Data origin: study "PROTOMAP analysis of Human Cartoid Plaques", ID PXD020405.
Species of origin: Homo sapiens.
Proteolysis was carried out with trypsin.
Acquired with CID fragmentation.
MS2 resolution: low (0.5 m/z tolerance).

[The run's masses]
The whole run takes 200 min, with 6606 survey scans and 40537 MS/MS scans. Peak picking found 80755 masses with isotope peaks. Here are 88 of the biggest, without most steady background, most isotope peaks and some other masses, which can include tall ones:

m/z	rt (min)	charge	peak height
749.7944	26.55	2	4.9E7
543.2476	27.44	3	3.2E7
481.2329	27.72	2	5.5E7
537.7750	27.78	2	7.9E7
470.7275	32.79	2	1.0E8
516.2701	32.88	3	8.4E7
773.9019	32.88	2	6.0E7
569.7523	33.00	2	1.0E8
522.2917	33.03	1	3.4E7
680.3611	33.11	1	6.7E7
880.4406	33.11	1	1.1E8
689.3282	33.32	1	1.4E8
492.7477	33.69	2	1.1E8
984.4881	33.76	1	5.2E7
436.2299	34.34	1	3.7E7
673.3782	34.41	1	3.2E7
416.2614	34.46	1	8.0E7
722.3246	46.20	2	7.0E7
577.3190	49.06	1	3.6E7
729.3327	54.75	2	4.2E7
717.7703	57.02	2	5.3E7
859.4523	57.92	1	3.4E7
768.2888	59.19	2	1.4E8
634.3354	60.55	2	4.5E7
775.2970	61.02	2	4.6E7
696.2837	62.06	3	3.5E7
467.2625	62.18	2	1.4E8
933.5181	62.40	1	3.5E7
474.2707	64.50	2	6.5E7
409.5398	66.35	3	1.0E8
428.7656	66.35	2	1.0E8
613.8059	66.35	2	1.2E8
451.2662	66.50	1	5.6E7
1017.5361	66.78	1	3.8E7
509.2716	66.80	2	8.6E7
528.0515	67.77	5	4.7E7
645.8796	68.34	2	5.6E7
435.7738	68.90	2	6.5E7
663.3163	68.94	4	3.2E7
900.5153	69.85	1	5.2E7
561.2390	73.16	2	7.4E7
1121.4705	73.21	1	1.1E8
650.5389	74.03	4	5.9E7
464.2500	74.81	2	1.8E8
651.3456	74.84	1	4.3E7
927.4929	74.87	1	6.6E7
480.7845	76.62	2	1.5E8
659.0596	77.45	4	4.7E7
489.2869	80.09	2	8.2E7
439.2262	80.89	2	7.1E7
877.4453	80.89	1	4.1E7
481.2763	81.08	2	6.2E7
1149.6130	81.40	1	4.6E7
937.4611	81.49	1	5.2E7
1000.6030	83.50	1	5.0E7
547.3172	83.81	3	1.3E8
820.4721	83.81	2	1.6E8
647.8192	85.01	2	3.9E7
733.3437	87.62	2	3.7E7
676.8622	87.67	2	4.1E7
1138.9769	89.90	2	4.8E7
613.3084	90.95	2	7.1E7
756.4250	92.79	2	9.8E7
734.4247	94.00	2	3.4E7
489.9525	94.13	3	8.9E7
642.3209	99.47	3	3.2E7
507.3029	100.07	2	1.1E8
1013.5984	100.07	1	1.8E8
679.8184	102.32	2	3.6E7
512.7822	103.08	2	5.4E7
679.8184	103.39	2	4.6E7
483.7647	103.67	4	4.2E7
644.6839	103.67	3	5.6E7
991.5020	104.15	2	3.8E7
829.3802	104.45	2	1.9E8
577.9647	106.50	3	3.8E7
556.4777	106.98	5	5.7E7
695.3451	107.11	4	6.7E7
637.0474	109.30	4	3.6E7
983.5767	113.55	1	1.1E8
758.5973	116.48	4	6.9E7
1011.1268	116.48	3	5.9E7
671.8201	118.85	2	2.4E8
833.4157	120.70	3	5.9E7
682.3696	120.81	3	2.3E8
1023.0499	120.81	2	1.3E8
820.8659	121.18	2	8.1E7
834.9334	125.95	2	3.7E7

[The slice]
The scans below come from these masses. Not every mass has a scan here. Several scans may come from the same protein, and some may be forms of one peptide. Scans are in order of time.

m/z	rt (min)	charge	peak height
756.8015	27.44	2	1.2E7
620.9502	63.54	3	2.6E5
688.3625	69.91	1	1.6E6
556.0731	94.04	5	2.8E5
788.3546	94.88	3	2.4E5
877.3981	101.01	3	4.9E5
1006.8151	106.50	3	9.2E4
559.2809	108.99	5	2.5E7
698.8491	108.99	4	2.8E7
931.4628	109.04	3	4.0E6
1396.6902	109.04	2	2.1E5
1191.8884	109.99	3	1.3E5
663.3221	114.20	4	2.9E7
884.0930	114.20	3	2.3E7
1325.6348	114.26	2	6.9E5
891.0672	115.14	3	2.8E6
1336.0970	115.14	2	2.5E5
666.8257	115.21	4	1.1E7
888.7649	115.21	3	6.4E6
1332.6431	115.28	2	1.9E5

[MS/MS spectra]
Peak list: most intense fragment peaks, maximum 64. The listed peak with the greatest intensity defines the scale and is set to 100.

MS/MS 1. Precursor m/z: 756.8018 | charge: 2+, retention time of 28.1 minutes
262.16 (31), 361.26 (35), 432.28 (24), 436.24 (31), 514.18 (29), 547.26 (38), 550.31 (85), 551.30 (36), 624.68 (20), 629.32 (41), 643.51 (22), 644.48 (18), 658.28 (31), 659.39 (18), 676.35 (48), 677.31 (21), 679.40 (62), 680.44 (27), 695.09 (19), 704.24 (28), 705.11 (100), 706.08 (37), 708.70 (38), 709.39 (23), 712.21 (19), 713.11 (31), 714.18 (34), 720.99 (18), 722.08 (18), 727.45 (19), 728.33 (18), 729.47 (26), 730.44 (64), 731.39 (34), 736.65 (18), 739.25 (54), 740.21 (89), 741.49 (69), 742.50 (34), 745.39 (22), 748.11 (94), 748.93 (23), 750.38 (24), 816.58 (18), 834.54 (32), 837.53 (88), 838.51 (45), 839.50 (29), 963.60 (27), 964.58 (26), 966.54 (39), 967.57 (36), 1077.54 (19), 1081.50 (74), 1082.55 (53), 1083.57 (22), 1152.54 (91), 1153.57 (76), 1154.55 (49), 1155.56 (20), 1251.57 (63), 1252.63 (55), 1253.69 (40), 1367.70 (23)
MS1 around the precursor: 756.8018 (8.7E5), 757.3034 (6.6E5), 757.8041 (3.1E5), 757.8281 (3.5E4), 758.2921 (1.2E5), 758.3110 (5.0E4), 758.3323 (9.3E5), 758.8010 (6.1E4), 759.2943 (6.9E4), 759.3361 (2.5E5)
Explained peaks: [(436.24, "y3"), (550.31, "y4"), (679.40, "y5"), (750.38, "y6"), (837.53, "y7"), (966.54, "y8"), (1081.50, "y9"), (1152.54, "y10"), (1251.57, "y11"), (361.26, "b3"), (432.28, "b4"), (547.26, "b5"), (676.35, "b6"), (834.54, "b8"), (963.60, "b9"), (1077.54, "b10"), (745.39, "b7-H2O"), (262.16, "b2 or y2"), (748.11, "precursor-H2O++"), (551.30, "y4 13C"), (677.31, "b6 13C"), (680.44, "y5 13C"), (838.51, "y7 13C"), (1082.55, "y9 13C"), (1153.57, "y10 13C"), (1252.63, "y11 13C")]
Candidate: TC(+57.02)VADESAENC(+71.04)DK
Assignment confidence: 70%
Source protein: Albumin (ALB, P02768), if the peptide is right

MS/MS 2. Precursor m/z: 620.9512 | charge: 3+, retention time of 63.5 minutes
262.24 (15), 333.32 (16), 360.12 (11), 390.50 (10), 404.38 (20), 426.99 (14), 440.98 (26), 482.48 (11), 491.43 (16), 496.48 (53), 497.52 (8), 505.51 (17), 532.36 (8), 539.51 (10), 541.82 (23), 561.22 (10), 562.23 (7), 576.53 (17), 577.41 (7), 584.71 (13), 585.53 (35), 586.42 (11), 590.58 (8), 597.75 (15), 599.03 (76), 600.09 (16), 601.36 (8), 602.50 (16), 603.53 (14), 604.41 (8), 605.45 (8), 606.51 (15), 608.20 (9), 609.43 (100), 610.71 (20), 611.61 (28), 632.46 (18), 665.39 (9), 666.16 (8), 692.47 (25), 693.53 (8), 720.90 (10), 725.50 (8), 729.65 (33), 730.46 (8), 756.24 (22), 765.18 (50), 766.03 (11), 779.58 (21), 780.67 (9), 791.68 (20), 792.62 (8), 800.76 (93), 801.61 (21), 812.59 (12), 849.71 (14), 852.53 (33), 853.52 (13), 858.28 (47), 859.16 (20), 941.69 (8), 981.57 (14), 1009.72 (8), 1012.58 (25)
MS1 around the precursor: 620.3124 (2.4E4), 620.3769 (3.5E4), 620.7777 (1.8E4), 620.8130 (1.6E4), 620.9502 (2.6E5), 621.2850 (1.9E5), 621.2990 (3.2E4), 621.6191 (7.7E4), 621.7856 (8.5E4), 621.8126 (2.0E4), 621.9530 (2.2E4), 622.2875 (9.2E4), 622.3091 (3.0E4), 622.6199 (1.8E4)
Explained peaks: [(262.24, "y2"), (333.32, "y3"), (404.38, "y4"), (532.36, "y5"), (692.47, "y6"), (852.53, "y7"), (426.99, "y7++"), (981.57, "y8"), (491.43, "y8++"), (541.82, "y9++"), (632.46, "b5"), (779.58, "b6"), (390.50, "b6++"), (440.98, "b7++"), (1009.72, "b8"), (505.51, "b8++"), (585.53, "b9++"), (665.39, "b10++"), (729.65, "b11++"), (765.18, "b12++"), (800.76, "b13++"), (858.28, "b14++"), (496.48, "b8-H2O++"), (576.53, "b9-H2O++"), (791.68, "b13-H2O++"), (693.53, "y6 13C"), (780.67, "b6 13C"), (853.52, "y7 13C")]
Candidate: RYK(+42.01)AAFTEC(+57.02)C(+57.02)QAADK
Assignment confidence: 75%
Source protein: Albumin (ALB, P02768), if the peptide is right

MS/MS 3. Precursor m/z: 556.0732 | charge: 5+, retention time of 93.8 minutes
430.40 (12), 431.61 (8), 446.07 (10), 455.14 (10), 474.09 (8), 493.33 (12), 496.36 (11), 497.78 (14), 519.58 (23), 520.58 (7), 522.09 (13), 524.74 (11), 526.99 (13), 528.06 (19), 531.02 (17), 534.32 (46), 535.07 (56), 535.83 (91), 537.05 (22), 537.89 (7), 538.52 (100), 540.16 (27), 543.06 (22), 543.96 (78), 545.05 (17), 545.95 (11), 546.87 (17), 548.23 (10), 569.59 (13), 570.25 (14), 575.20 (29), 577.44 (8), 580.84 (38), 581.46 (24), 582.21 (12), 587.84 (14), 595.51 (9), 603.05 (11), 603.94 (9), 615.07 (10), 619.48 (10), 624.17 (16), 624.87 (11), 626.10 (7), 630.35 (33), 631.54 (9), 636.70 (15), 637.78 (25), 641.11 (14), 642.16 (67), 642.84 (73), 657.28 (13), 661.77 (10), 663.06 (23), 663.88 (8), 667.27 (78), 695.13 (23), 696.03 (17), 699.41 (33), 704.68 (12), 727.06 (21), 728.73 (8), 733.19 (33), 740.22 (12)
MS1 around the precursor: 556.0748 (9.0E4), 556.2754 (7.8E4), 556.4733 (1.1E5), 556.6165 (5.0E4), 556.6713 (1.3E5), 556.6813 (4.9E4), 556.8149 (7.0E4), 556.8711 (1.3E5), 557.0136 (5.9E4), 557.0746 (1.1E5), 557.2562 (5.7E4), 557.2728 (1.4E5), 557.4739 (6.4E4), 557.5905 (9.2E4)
Explained peaks: none made
Candidate: LVRPEVDVM(+15.99)C(+57.02)T(-18.01)AFHDNEETFLKK
Assignment confidence: 20%
Other possibilities: LVRPEVD(-18.01)VM(+15.99)C(+57.02)TAFHDNEETFLKK 15%; LVRPEVDVM(+15.99)C(+57.02)TAFHD(-18.01)NEETFLKK 15%; LVRPE(-18.01)VDVM(+15.99)C(+57.02)TAFHDNEETFLKK 10%
The doubt is over which residue is modified.
Source protein: Albumin (ALB, P02768), if the peptide is right

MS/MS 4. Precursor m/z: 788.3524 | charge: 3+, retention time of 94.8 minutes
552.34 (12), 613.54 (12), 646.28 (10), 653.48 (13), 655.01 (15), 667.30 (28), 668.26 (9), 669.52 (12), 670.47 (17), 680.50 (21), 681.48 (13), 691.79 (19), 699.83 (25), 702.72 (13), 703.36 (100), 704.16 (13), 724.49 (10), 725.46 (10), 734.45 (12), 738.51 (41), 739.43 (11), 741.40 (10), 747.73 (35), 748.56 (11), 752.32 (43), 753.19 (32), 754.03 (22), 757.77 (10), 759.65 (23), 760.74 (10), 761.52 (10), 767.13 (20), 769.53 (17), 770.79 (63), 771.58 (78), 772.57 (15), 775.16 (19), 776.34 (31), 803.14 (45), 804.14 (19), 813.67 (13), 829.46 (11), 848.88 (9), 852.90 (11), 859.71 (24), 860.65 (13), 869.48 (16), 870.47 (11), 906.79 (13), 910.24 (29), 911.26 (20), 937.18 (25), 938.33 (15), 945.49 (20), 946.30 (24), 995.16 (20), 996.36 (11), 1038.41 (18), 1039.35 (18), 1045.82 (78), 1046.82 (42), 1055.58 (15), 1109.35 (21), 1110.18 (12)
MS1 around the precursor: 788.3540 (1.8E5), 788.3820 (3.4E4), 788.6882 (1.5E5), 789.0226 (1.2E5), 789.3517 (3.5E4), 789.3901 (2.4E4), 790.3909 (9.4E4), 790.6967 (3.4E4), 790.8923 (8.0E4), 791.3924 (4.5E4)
Explained peaks: [(552.34, "y4"), (667.30, "y5"), (738.51, "y6"), (869.48, "y7"), (1055.58, "y9"), (803.14, "y13++"), (859.71, "y14++"), (910.24, "y15++"), (945.49, "y16++"), (995.16, "y17++"), (1045.82, "y18++"), (759.65, "b7"), (655.01, "b11++"), (813.67, "b14++"), (906.79, "b16++"), (1109.35, "b19++"), (668.26, "y5 13C"), (739.43, "y6 13C"), (760.74, "b7 13C"), (870.47, "y7 13C")]
Candidate: LC(+57.02)TVATLRETYGEMADC(+71.04)C(+57.02)AK
Assignment confidence: 75%
Source protein: Albumin (ALB, P02768), if the peptide is right

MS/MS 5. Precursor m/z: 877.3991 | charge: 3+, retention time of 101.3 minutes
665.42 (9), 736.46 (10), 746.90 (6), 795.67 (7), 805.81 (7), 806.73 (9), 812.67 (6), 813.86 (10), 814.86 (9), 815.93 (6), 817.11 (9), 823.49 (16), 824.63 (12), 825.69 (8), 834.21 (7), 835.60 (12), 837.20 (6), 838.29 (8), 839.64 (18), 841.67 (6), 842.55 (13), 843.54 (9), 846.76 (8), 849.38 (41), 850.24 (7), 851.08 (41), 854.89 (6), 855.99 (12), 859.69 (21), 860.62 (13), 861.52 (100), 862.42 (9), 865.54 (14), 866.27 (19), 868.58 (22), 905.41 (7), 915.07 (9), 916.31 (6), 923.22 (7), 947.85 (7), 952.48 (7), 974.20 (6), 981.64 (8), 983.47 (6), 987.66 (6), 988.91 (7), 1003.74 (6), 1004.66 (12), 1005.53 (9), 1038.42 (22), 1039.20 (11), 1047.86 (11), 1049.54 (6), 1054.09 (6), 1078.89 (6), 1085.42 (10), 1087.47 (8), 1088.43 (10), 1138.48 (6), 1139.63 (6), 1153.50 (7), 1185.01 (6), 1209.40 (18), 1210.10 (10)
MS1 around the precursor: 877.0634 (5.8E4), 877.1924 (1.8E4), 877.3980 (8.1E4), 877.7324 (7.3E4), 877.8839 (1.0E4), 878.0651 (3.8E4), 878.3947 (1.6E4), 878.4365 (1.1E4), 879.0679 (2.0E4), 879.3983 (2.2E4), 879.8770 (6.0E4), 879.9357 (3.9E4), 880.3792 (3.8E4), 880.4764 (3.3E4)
Explained peaks: [(665.42, "y5"), (736.46, "y6"), (823.49, "y7"), (952.48, "y8"), (1138.48, "y10"), (813.86, "y14++"), (849.38, "y15++"), (923.22, "y16++"), (1038.42, "y18++"), (1087.47, "y19++"), (1004.66, "b9"), (1049.54, "y9-H2O"), (1005.53, "b9 13C"), (1139.63, "y10 13C")]
Candidate: LVN(+0.98)EVTEFAKTC(+57.02)VADESAENC(+57.02)DK
Assignment confidence: 65%
Other possibilities: LVNEVTEFAKTC(+57.02)VADESAENC(+57.02)DK with an M+1 precursor 15%
Either deamidation, or the instrument picked a heavier isotope.
Source protein: Albumin (ALB, P02768), if the peptide is right

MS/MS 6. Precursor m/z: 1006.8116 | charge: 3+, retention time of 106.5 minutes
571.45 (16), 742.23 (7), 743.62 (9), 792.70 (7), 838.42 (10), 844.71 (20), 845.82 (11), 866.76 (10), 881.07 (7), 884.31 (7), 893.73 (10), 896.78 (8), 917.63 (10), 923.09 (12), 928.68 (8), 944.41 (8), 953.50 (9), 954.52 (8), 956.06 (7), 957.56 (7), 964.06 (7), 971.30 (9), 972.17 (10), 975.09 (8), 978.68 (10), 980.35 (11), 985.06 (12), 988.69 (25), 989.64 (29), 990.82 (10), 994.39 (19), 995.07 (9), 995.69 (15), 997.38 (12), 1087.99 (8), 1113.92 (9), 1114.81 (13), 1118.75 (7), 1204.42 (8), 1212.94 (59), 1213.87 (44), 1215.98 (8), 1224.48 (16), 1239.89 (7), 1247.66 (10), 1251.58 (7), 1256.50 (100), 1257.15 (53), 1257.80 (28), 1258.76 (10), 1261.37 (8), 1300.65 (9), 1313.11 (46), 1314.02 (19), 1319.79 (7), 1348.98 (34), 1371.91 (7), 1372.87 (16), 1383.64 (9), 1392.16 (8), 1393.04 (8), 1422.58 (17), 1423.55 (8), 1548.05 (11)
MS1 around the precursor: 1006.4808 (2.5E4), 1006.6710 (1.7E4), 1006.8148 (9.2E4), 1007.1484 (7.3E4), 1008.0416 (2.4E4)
Explained peaks: [(743.62, "y6"), (844.71, "y7"), (957.56, "y8"), (1319.79, "y11"), (995.69, "y17++"), (571.45, "b5"), (928.68, "b8"), (1257.80, "b11"), (1371.91, "b12"), (1087.99, "b19++"), (845.82, "y7 13C"), (1258.76, "b11 13C")]
Candidate: VKNNDPEMTEVNVNN(+0.98)SDC(+57.02)ITNEILVR
Assignment confidence: 45%
Other possibilities: VKNNDPEMTEVNVN(+0.98)NSDC(+57.02)ITNEILVR 20%; VKNNDPEMTEVN(+0.98)VNNSDC(+57.02)ITNEILVR 20%
The doubt is over which residue is modified.
Source protein: Leiomodin-1 (LMOD1, P29536)

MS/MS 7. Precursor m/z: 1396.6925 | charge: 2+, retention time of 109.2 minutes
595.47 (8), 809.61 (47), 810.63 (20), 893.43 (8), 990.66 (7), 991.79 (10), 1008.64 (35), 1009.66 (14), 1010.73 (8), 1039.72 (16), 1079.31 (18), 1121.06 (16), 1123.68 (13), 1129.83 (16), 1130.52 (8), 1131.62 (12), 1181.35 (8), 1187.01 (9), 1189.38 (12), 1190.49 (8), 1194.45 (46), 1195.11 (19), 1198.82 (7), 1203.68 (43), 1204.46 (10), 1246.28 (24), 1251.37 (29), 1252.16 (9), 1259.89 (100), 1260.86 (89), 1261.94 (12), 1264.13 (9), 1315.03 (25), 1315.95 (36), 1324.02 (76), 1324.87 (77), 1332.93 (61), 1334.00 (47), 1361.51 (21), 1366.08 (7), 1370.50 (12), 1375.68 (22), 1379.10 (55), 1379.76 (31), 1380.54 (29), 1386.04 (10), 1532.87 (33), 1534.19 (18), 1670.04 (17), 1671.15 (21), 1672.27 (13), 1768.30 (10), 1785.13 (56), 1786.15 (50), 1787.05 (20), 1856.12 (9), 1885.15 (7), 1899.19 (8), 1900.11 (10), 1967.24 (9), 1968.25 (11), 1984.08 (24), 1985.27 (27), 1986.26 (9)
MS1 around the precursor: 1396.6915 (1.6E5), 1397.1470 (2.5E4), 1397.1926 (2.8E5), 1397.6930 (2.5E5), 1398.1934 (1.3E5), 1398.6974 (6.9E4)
Explained peaks: [(1008.64, "y8"), (1123.68, "y9"), (1885.15, "y15"), (1984.08, "y16"), (595.47, "b5"), (809.61, "b7"), (1039.72, "b9"), (1532.87, "b13"), (1670.04, "b14"), (1785.13, "b15"), (1079.31, "b18++"), (1129.83, "b19++"), (1259.89, "b21++"), (1324.02, "b22++"), (990.66, "y8-H2O"), (810.63, "b7 13C"), (1009.66, "y8 13C"), (1671.15, "b14 13C"), (1786.15, "b15 13C"), (1985.27, "y16 13C")]
Candidate: LVRPEVDVMC(+71.04)TAFHDNEETFLKK
Assignment confidence: 70%
Source protein: Albumin (ALB, P02768), if the peptide is right

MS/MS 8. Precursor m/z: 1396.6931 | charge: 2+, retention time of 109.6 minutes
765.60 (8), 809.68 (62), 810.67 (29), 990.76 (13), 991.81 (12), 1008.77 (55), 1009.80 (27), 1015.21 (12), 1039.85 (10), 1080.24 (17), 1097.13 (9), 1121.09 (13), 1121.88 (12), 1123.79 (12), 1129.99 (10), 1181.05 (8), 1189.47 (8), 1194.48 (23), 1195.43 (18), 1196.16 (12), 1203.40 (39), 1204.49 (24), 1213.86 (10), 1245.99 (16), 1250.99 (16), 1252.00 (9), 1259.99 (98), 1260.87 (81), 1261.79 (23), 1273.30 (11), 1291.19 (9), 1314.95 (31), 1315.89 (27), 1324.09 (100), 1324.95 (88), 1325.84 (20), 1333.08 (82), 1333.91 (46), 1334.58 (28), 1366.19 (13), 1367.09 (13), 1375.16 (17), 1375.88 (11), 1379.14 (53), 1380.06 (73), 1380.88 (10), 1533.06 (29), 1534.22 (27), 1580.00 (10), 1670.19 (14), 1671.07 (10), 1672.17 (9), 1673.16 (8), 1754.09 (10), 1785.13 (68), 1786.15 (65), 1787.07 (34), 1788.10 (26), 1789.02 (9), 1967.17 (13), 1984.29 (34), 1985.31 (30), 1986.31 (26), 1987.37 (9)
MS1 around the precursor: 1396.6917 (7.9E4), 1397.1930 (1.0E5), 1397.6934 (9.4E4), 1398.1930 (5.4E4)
Explained peaks: [(765.60, "y6"), (1008.77, "y8"), (1123.79, "y9"), (1260.87, "y10"), (1580.00, "y13"), (1754.09, "y14"), (1984.29, "y16"), (809.68, "b7"), (1039.85, "b9"), (1213.86, "b10"), (1314.95, "b11"), (1533.06, "b13"), (1670.19, "b14"), (1785.13, "b15"), (1129.99, "b19++"), (1203.40, "b20++"), (1259.99, "b21++"), (1324.09, "b22++"), (990.76, "y8-H2O"), (1967.17, "y16-NH3"), (810.67, "b7 13C"), (1009.80, "y8 13C"), (1261.79, "y10 13C"), (1315.89, "b11 13C"), (1534.22, "b13 13C"), (1671.07, "b14 13C"), (1786.15, "b15 13C"), (1985.31, "y16 13C")]
Candidate: LVRPEVDVMC(+71.04)TAFHDNEETFLKK
Assignment confidence: 85%
Source protein: Albumin (ALB, P02768)

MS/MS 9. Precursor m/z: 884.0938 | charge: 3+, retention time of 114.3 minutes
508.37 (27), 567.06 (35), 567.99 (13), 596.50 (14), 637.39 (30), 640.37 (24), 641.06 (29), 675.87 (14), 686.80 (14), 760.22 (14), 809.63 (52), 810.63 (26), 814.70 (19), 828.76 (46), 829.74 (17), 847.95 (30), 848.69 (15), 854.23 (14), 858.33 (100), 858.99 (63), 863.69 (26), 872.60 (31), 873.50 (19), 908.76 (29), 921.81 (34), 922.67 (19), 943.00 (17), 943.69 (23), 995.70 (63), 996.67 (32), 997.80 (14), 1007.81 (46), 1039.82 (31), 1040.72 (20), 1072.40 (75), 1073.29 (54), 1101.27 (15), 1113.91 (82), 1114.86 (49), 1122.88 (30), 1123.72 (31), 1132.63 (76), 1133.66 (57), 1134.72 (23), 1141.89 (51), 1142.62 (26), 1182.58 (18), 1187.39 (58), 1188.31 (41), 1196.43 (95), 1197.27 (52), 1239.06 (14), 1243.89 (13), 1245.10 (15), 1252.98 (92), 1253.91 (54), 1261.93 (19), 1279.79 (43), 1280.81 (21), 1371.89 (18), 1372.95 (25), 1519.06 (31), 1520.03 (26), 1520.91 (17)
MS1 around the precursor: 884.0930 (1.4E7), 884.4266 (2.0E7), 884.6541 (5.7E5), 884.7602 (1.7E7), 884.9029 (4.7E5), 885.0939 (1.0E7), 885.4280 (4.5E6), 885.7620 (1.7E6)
Relative to scan 8, the neutral mass is about 142.11 Da lighter. Shared peaks include scan 8's b7 and b9. Shifted by that mass, divided by the ion's charge: scan 8's b22++ to 1252.98 (b21++ here).
Explained peaks: [(508.37, "y4"), (637.39, "y5"), (995.70, "y8"), (1132.63, "y9"), (567.06, "y9++"), (1279.79, "y10"), (640.37, "y10++"), (675.87, "y11++"), (921.81, "y15++"), (1141.89, "y19++"), (809.63, "b7"), (908.76, "b8"), (1039.82, "b9"), (1371.89, "b12"), (686.80, "b12++"), (1519.06, "b13"), (760.22, "b13++"), (828.76, "b14++"), (943.00, "b16++"), (1007.81, "b17++"), (1072.40, "b18++"), (1122.88, "b19++"), (1196.43, "b20++"), (1252.98, "b21++"), (1243.89, "b21-H2O++"), (810.63, "b7 13C"), (996.67, "y8 13C"), (1040.72, "b9 13C"), (1133.66, "y9 13C"), (1280.81, "y10 13C"), (1520.03, "b13 13C")]
Candidate: LVRPEVDVMC(+57.02)TAFHDNEETFLK
Assignment confidence: 99%
Source protein: Albumin (ALB, P02768)

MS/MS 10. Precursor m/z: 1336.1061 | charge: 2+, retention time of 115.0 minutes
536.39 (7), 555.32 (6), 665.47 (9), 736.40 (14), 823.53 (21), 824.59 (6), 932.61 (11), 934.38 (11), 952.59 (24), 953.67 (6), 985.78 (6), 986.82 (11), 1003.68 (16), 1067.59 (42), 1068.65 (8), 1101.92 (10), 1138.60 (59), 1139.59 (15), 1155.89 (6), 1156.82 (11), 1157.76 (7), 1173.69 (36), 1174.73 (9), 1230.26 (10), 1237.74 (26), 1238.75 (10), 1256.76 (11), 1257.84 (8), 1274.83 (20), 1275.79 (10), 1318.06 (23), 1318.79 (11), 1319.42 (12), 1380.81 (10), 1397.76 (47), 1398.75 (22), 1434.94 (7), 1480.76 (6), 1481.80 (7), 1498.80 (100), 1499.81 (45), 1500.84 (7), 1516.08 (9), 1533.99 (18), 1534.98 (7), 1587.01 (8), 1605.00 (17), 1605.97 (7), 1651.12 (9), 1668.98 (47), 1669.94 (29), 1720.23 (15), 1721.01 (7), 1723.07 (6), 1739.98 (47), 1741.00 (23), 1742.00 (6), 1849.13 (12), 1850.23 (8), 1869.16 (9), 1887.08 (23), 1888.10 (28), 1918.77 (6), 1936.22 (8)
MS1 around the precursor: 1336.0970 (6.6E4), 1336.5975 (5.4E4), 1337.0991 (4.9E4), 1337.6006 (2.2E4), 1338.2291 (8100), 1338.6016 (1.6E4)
Explained peaks: [(536.39, "y4"), (665.47, "y5"), (736.40, "y6"), (823.53, "y7"), (952.59, "y8"), (1067.59, "y9"), (1138.60, "y10"), (1237.74, "y11"), (1397.76, "y12"), (1498.80, "y13"), (1668.98, "y14"), (1739.98, "y15"), (1887.08, "y16"), (1230.26, "y21++"), (932.61, "b8"), (1003.68, "b9"), (1274.83, "b11"), (1434.94, "b12"), (1533.99, "b13"), (1605.00, "b14"), (1849.13, "b16"), (1936.22, "b17"), (1380.81, "y12-NH3"), (1480.76, "y13-H2O"), (1481.80, "y13-NH3"), (985.78, "b9-H2O"), (986.82, "b9-NH3"), (1155.89, "b10-H2O"), (1156.82, "b10-NH3"), (1587.01, "b14-H2O"), (824.59, "y7 13C"), (953.67, "y8 13C"), (1068.65, "y9 13C"), (1139.59, "y10 13C"), (1157.76, "b10-NH3 13C"), (1238.75, "y11 13C"), (1275.79, "b11 13C"), (1398.75, "y12 13C"), (1499.81, "y13 13C"), (1534.98, "b13 13C"), (1605.97, "b14 13C"), (1669.94, "y14 13C"), (1741.00, "y15 13C"), (1850.23, "b16 13C"), (1888.10, "y16 13C")]
Candidate: LVNEVTEFAK(+42.01)TC(+57.02)VADESAENC(+57.02)DK
Assignment confidence: 90%
Source protein: Albumin (ALB, P02768)

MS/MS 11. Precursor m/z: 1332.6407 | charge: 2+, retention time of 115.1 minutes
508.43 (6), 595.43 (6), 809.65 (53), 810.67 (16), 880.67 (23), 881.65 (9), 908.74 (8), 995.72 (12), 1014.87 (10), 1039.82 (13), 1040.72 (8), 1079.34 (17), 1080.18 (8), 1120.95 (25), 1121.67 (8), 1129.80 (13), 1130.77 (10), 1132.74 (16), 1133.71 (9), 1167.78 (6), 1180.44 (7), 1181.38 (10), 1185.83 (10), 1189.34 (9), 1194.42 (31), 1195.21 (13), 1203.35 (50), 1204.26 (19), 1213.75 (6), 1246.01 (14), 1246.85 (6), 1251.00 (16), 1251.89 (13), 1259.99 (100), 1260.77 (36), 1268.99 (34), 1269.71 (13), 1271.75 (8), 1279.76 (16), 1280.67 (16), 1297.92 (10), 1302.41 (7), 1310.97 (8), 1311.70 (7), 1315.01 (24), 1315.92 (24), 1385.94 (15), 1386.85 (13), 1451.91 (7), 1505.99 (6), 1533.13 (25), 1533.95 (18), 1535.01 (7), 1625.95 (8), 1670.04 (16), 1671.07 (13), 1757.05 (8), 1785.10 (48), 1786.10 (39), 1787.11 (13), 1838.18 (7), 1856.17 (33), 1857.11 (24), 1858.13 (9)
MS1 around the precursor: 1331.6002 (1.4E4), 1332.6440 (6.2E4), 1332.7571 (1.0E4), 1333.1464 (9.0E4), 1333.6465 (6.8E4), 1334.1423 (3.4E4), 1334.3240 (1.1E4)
Against scan 9, this peptide measures about 14.01 Da heavier. Shared peaks include scan 9's b7, b8, b9, y4, y8, y9 and y10. Moved by the same mass, divided by the ion's charge: that scan's b12 to 1385.94, b17++ to 1014.87, b18++ to 1079.34, b19++ to 1129.80, b20++ to 1203.35.
Explained peaks: [(508.43, "y4"), (880.67, "y7"), (995.72, "y8"), (1132.74, "y9"), (1279.76, "y10"), (1451.91, "y12"), (1625.95, "y13"), (1856.17, "y15"), (595.43, "b5"), (809.65, "b7"), (908.74, "b8"), (1039.82, "b9"), (1213.75, "b10"), (1315.01, "b11"), (1385.94, "b12"), (1670.04, "b14"), (1785.10, "b15"), (1014.87, "b17++"), (1079.34, "b18++"), (1129.80, "b19++"), (1203.35, "b20++"), (1259.99, "b21++"), (1838.18, "y15-H2O"), (1297.92, "b11-NH3"), (1194.42, "b20-H2O++"), (1185.83, "a10"), (810.67, "b7 13C"), (881.65, "y7 13C"), (1040.72, "b9 13C"), (1133.71, "y9 13C"), (1280.67, "y10 13C"), (1315.92, "b11 13C"), (1386.85, "b12 13C"), (1671.07, "b14 13C"), (1786.10, "b15 13C"), (1857.11, "y15 13C")]
Candidate: LVRPEVDVMC(+71.04)TAFHDNEETFLK
Assignment confidence: 90%
Source protein: Albumin (ALB, P02768)

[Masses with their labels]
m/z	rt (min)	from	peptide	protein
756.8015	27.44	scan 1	TC(+57.02)VADESAENC(+71.04)DK (uncertain)	ALB, if the peptide is right
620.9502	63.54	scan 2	RYK(+42.01)AAFTEC(+57.02)C(+57.02)QAADK (uncertain)	ALB, if the peptide is right
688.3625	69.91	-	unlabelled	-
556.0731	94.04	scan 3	LVRPEVDVM(+15.99)C(+57.02)T(-18.01)AFHDNEETFLKK (only a guess)	ALB, if the peptide is right
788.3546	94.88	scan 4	LC(+57.02)TVATLRETYGEMADC(+71.04)C(+57.02)AK (uncertain)	ALB, if the peptide is right
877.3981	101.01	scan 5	LVN(+0.98)EVTEFAKTC(+57.02)VADESAENC(+57.02)DK (uncertain)	ALB, if the peptide is right
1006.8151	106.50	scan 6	VKNNDPEMTEVNVNN(+0.98)SDC(+57.02)ITNEILVR (site uncertain)	LMOD1
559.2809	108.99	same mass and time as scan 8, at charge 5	LVRPEVDVMC(+71.04)TAFHDNEETFLKK	ALB
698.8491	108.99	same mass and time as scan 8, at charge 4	LVRPEVDVMC(+71.04)TAFHDNEETFLKK	ALB
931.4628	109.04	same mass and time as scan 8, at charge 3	LVRPEVDVMC(+71.04)TAFHDNEETFLKK	ALB
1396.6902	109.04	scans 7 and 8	LVRPEVDVMC(+71.04)TAFHDNEETFLKK	ALB
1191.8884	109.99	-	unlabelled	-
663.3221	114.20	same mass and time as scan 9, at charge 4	LVRPEVDVMC(+57.02)TAFHDNEETFLK	ALB
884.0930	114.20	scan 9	LVRPEVDVMC(+57.02)TAFHDNEETFLK	ALB
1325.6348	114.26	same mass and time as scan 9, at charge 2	LVRPEVDVMC(+57.02)TAFHDNEETFLK	ALB
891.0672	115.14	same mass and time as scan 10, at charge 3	LVNEVTEFAK(+42.01)TC(+57.02)VADESAENC(+57.02)DK	ALB
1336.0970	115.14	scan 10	LVNEVTEFAK(+42.01)TC(+57.02)VADESAENC(+57.02)DK	ALB
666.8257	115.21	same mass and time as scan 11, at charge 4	LVRPEVDVMC(+71.04)TAFHDNEETFLK	ALB
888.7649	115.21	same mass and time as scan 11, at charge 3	LVRPEVDVMC(+71.04)TAFHDNEETFLK	ALB
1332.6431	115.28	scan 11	LVRPEVDVMC(+71.04)TAFHDNEETFLK	ALB

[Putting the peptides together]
- Scans 8, 9, 10 and 11: 3 peptides of Albumin (ALB, P02768). These scans cover residues 66-88 and 139-161 of its 609 residues. Scans 1, 2, 3, 4, 5 and 7 may belong here too.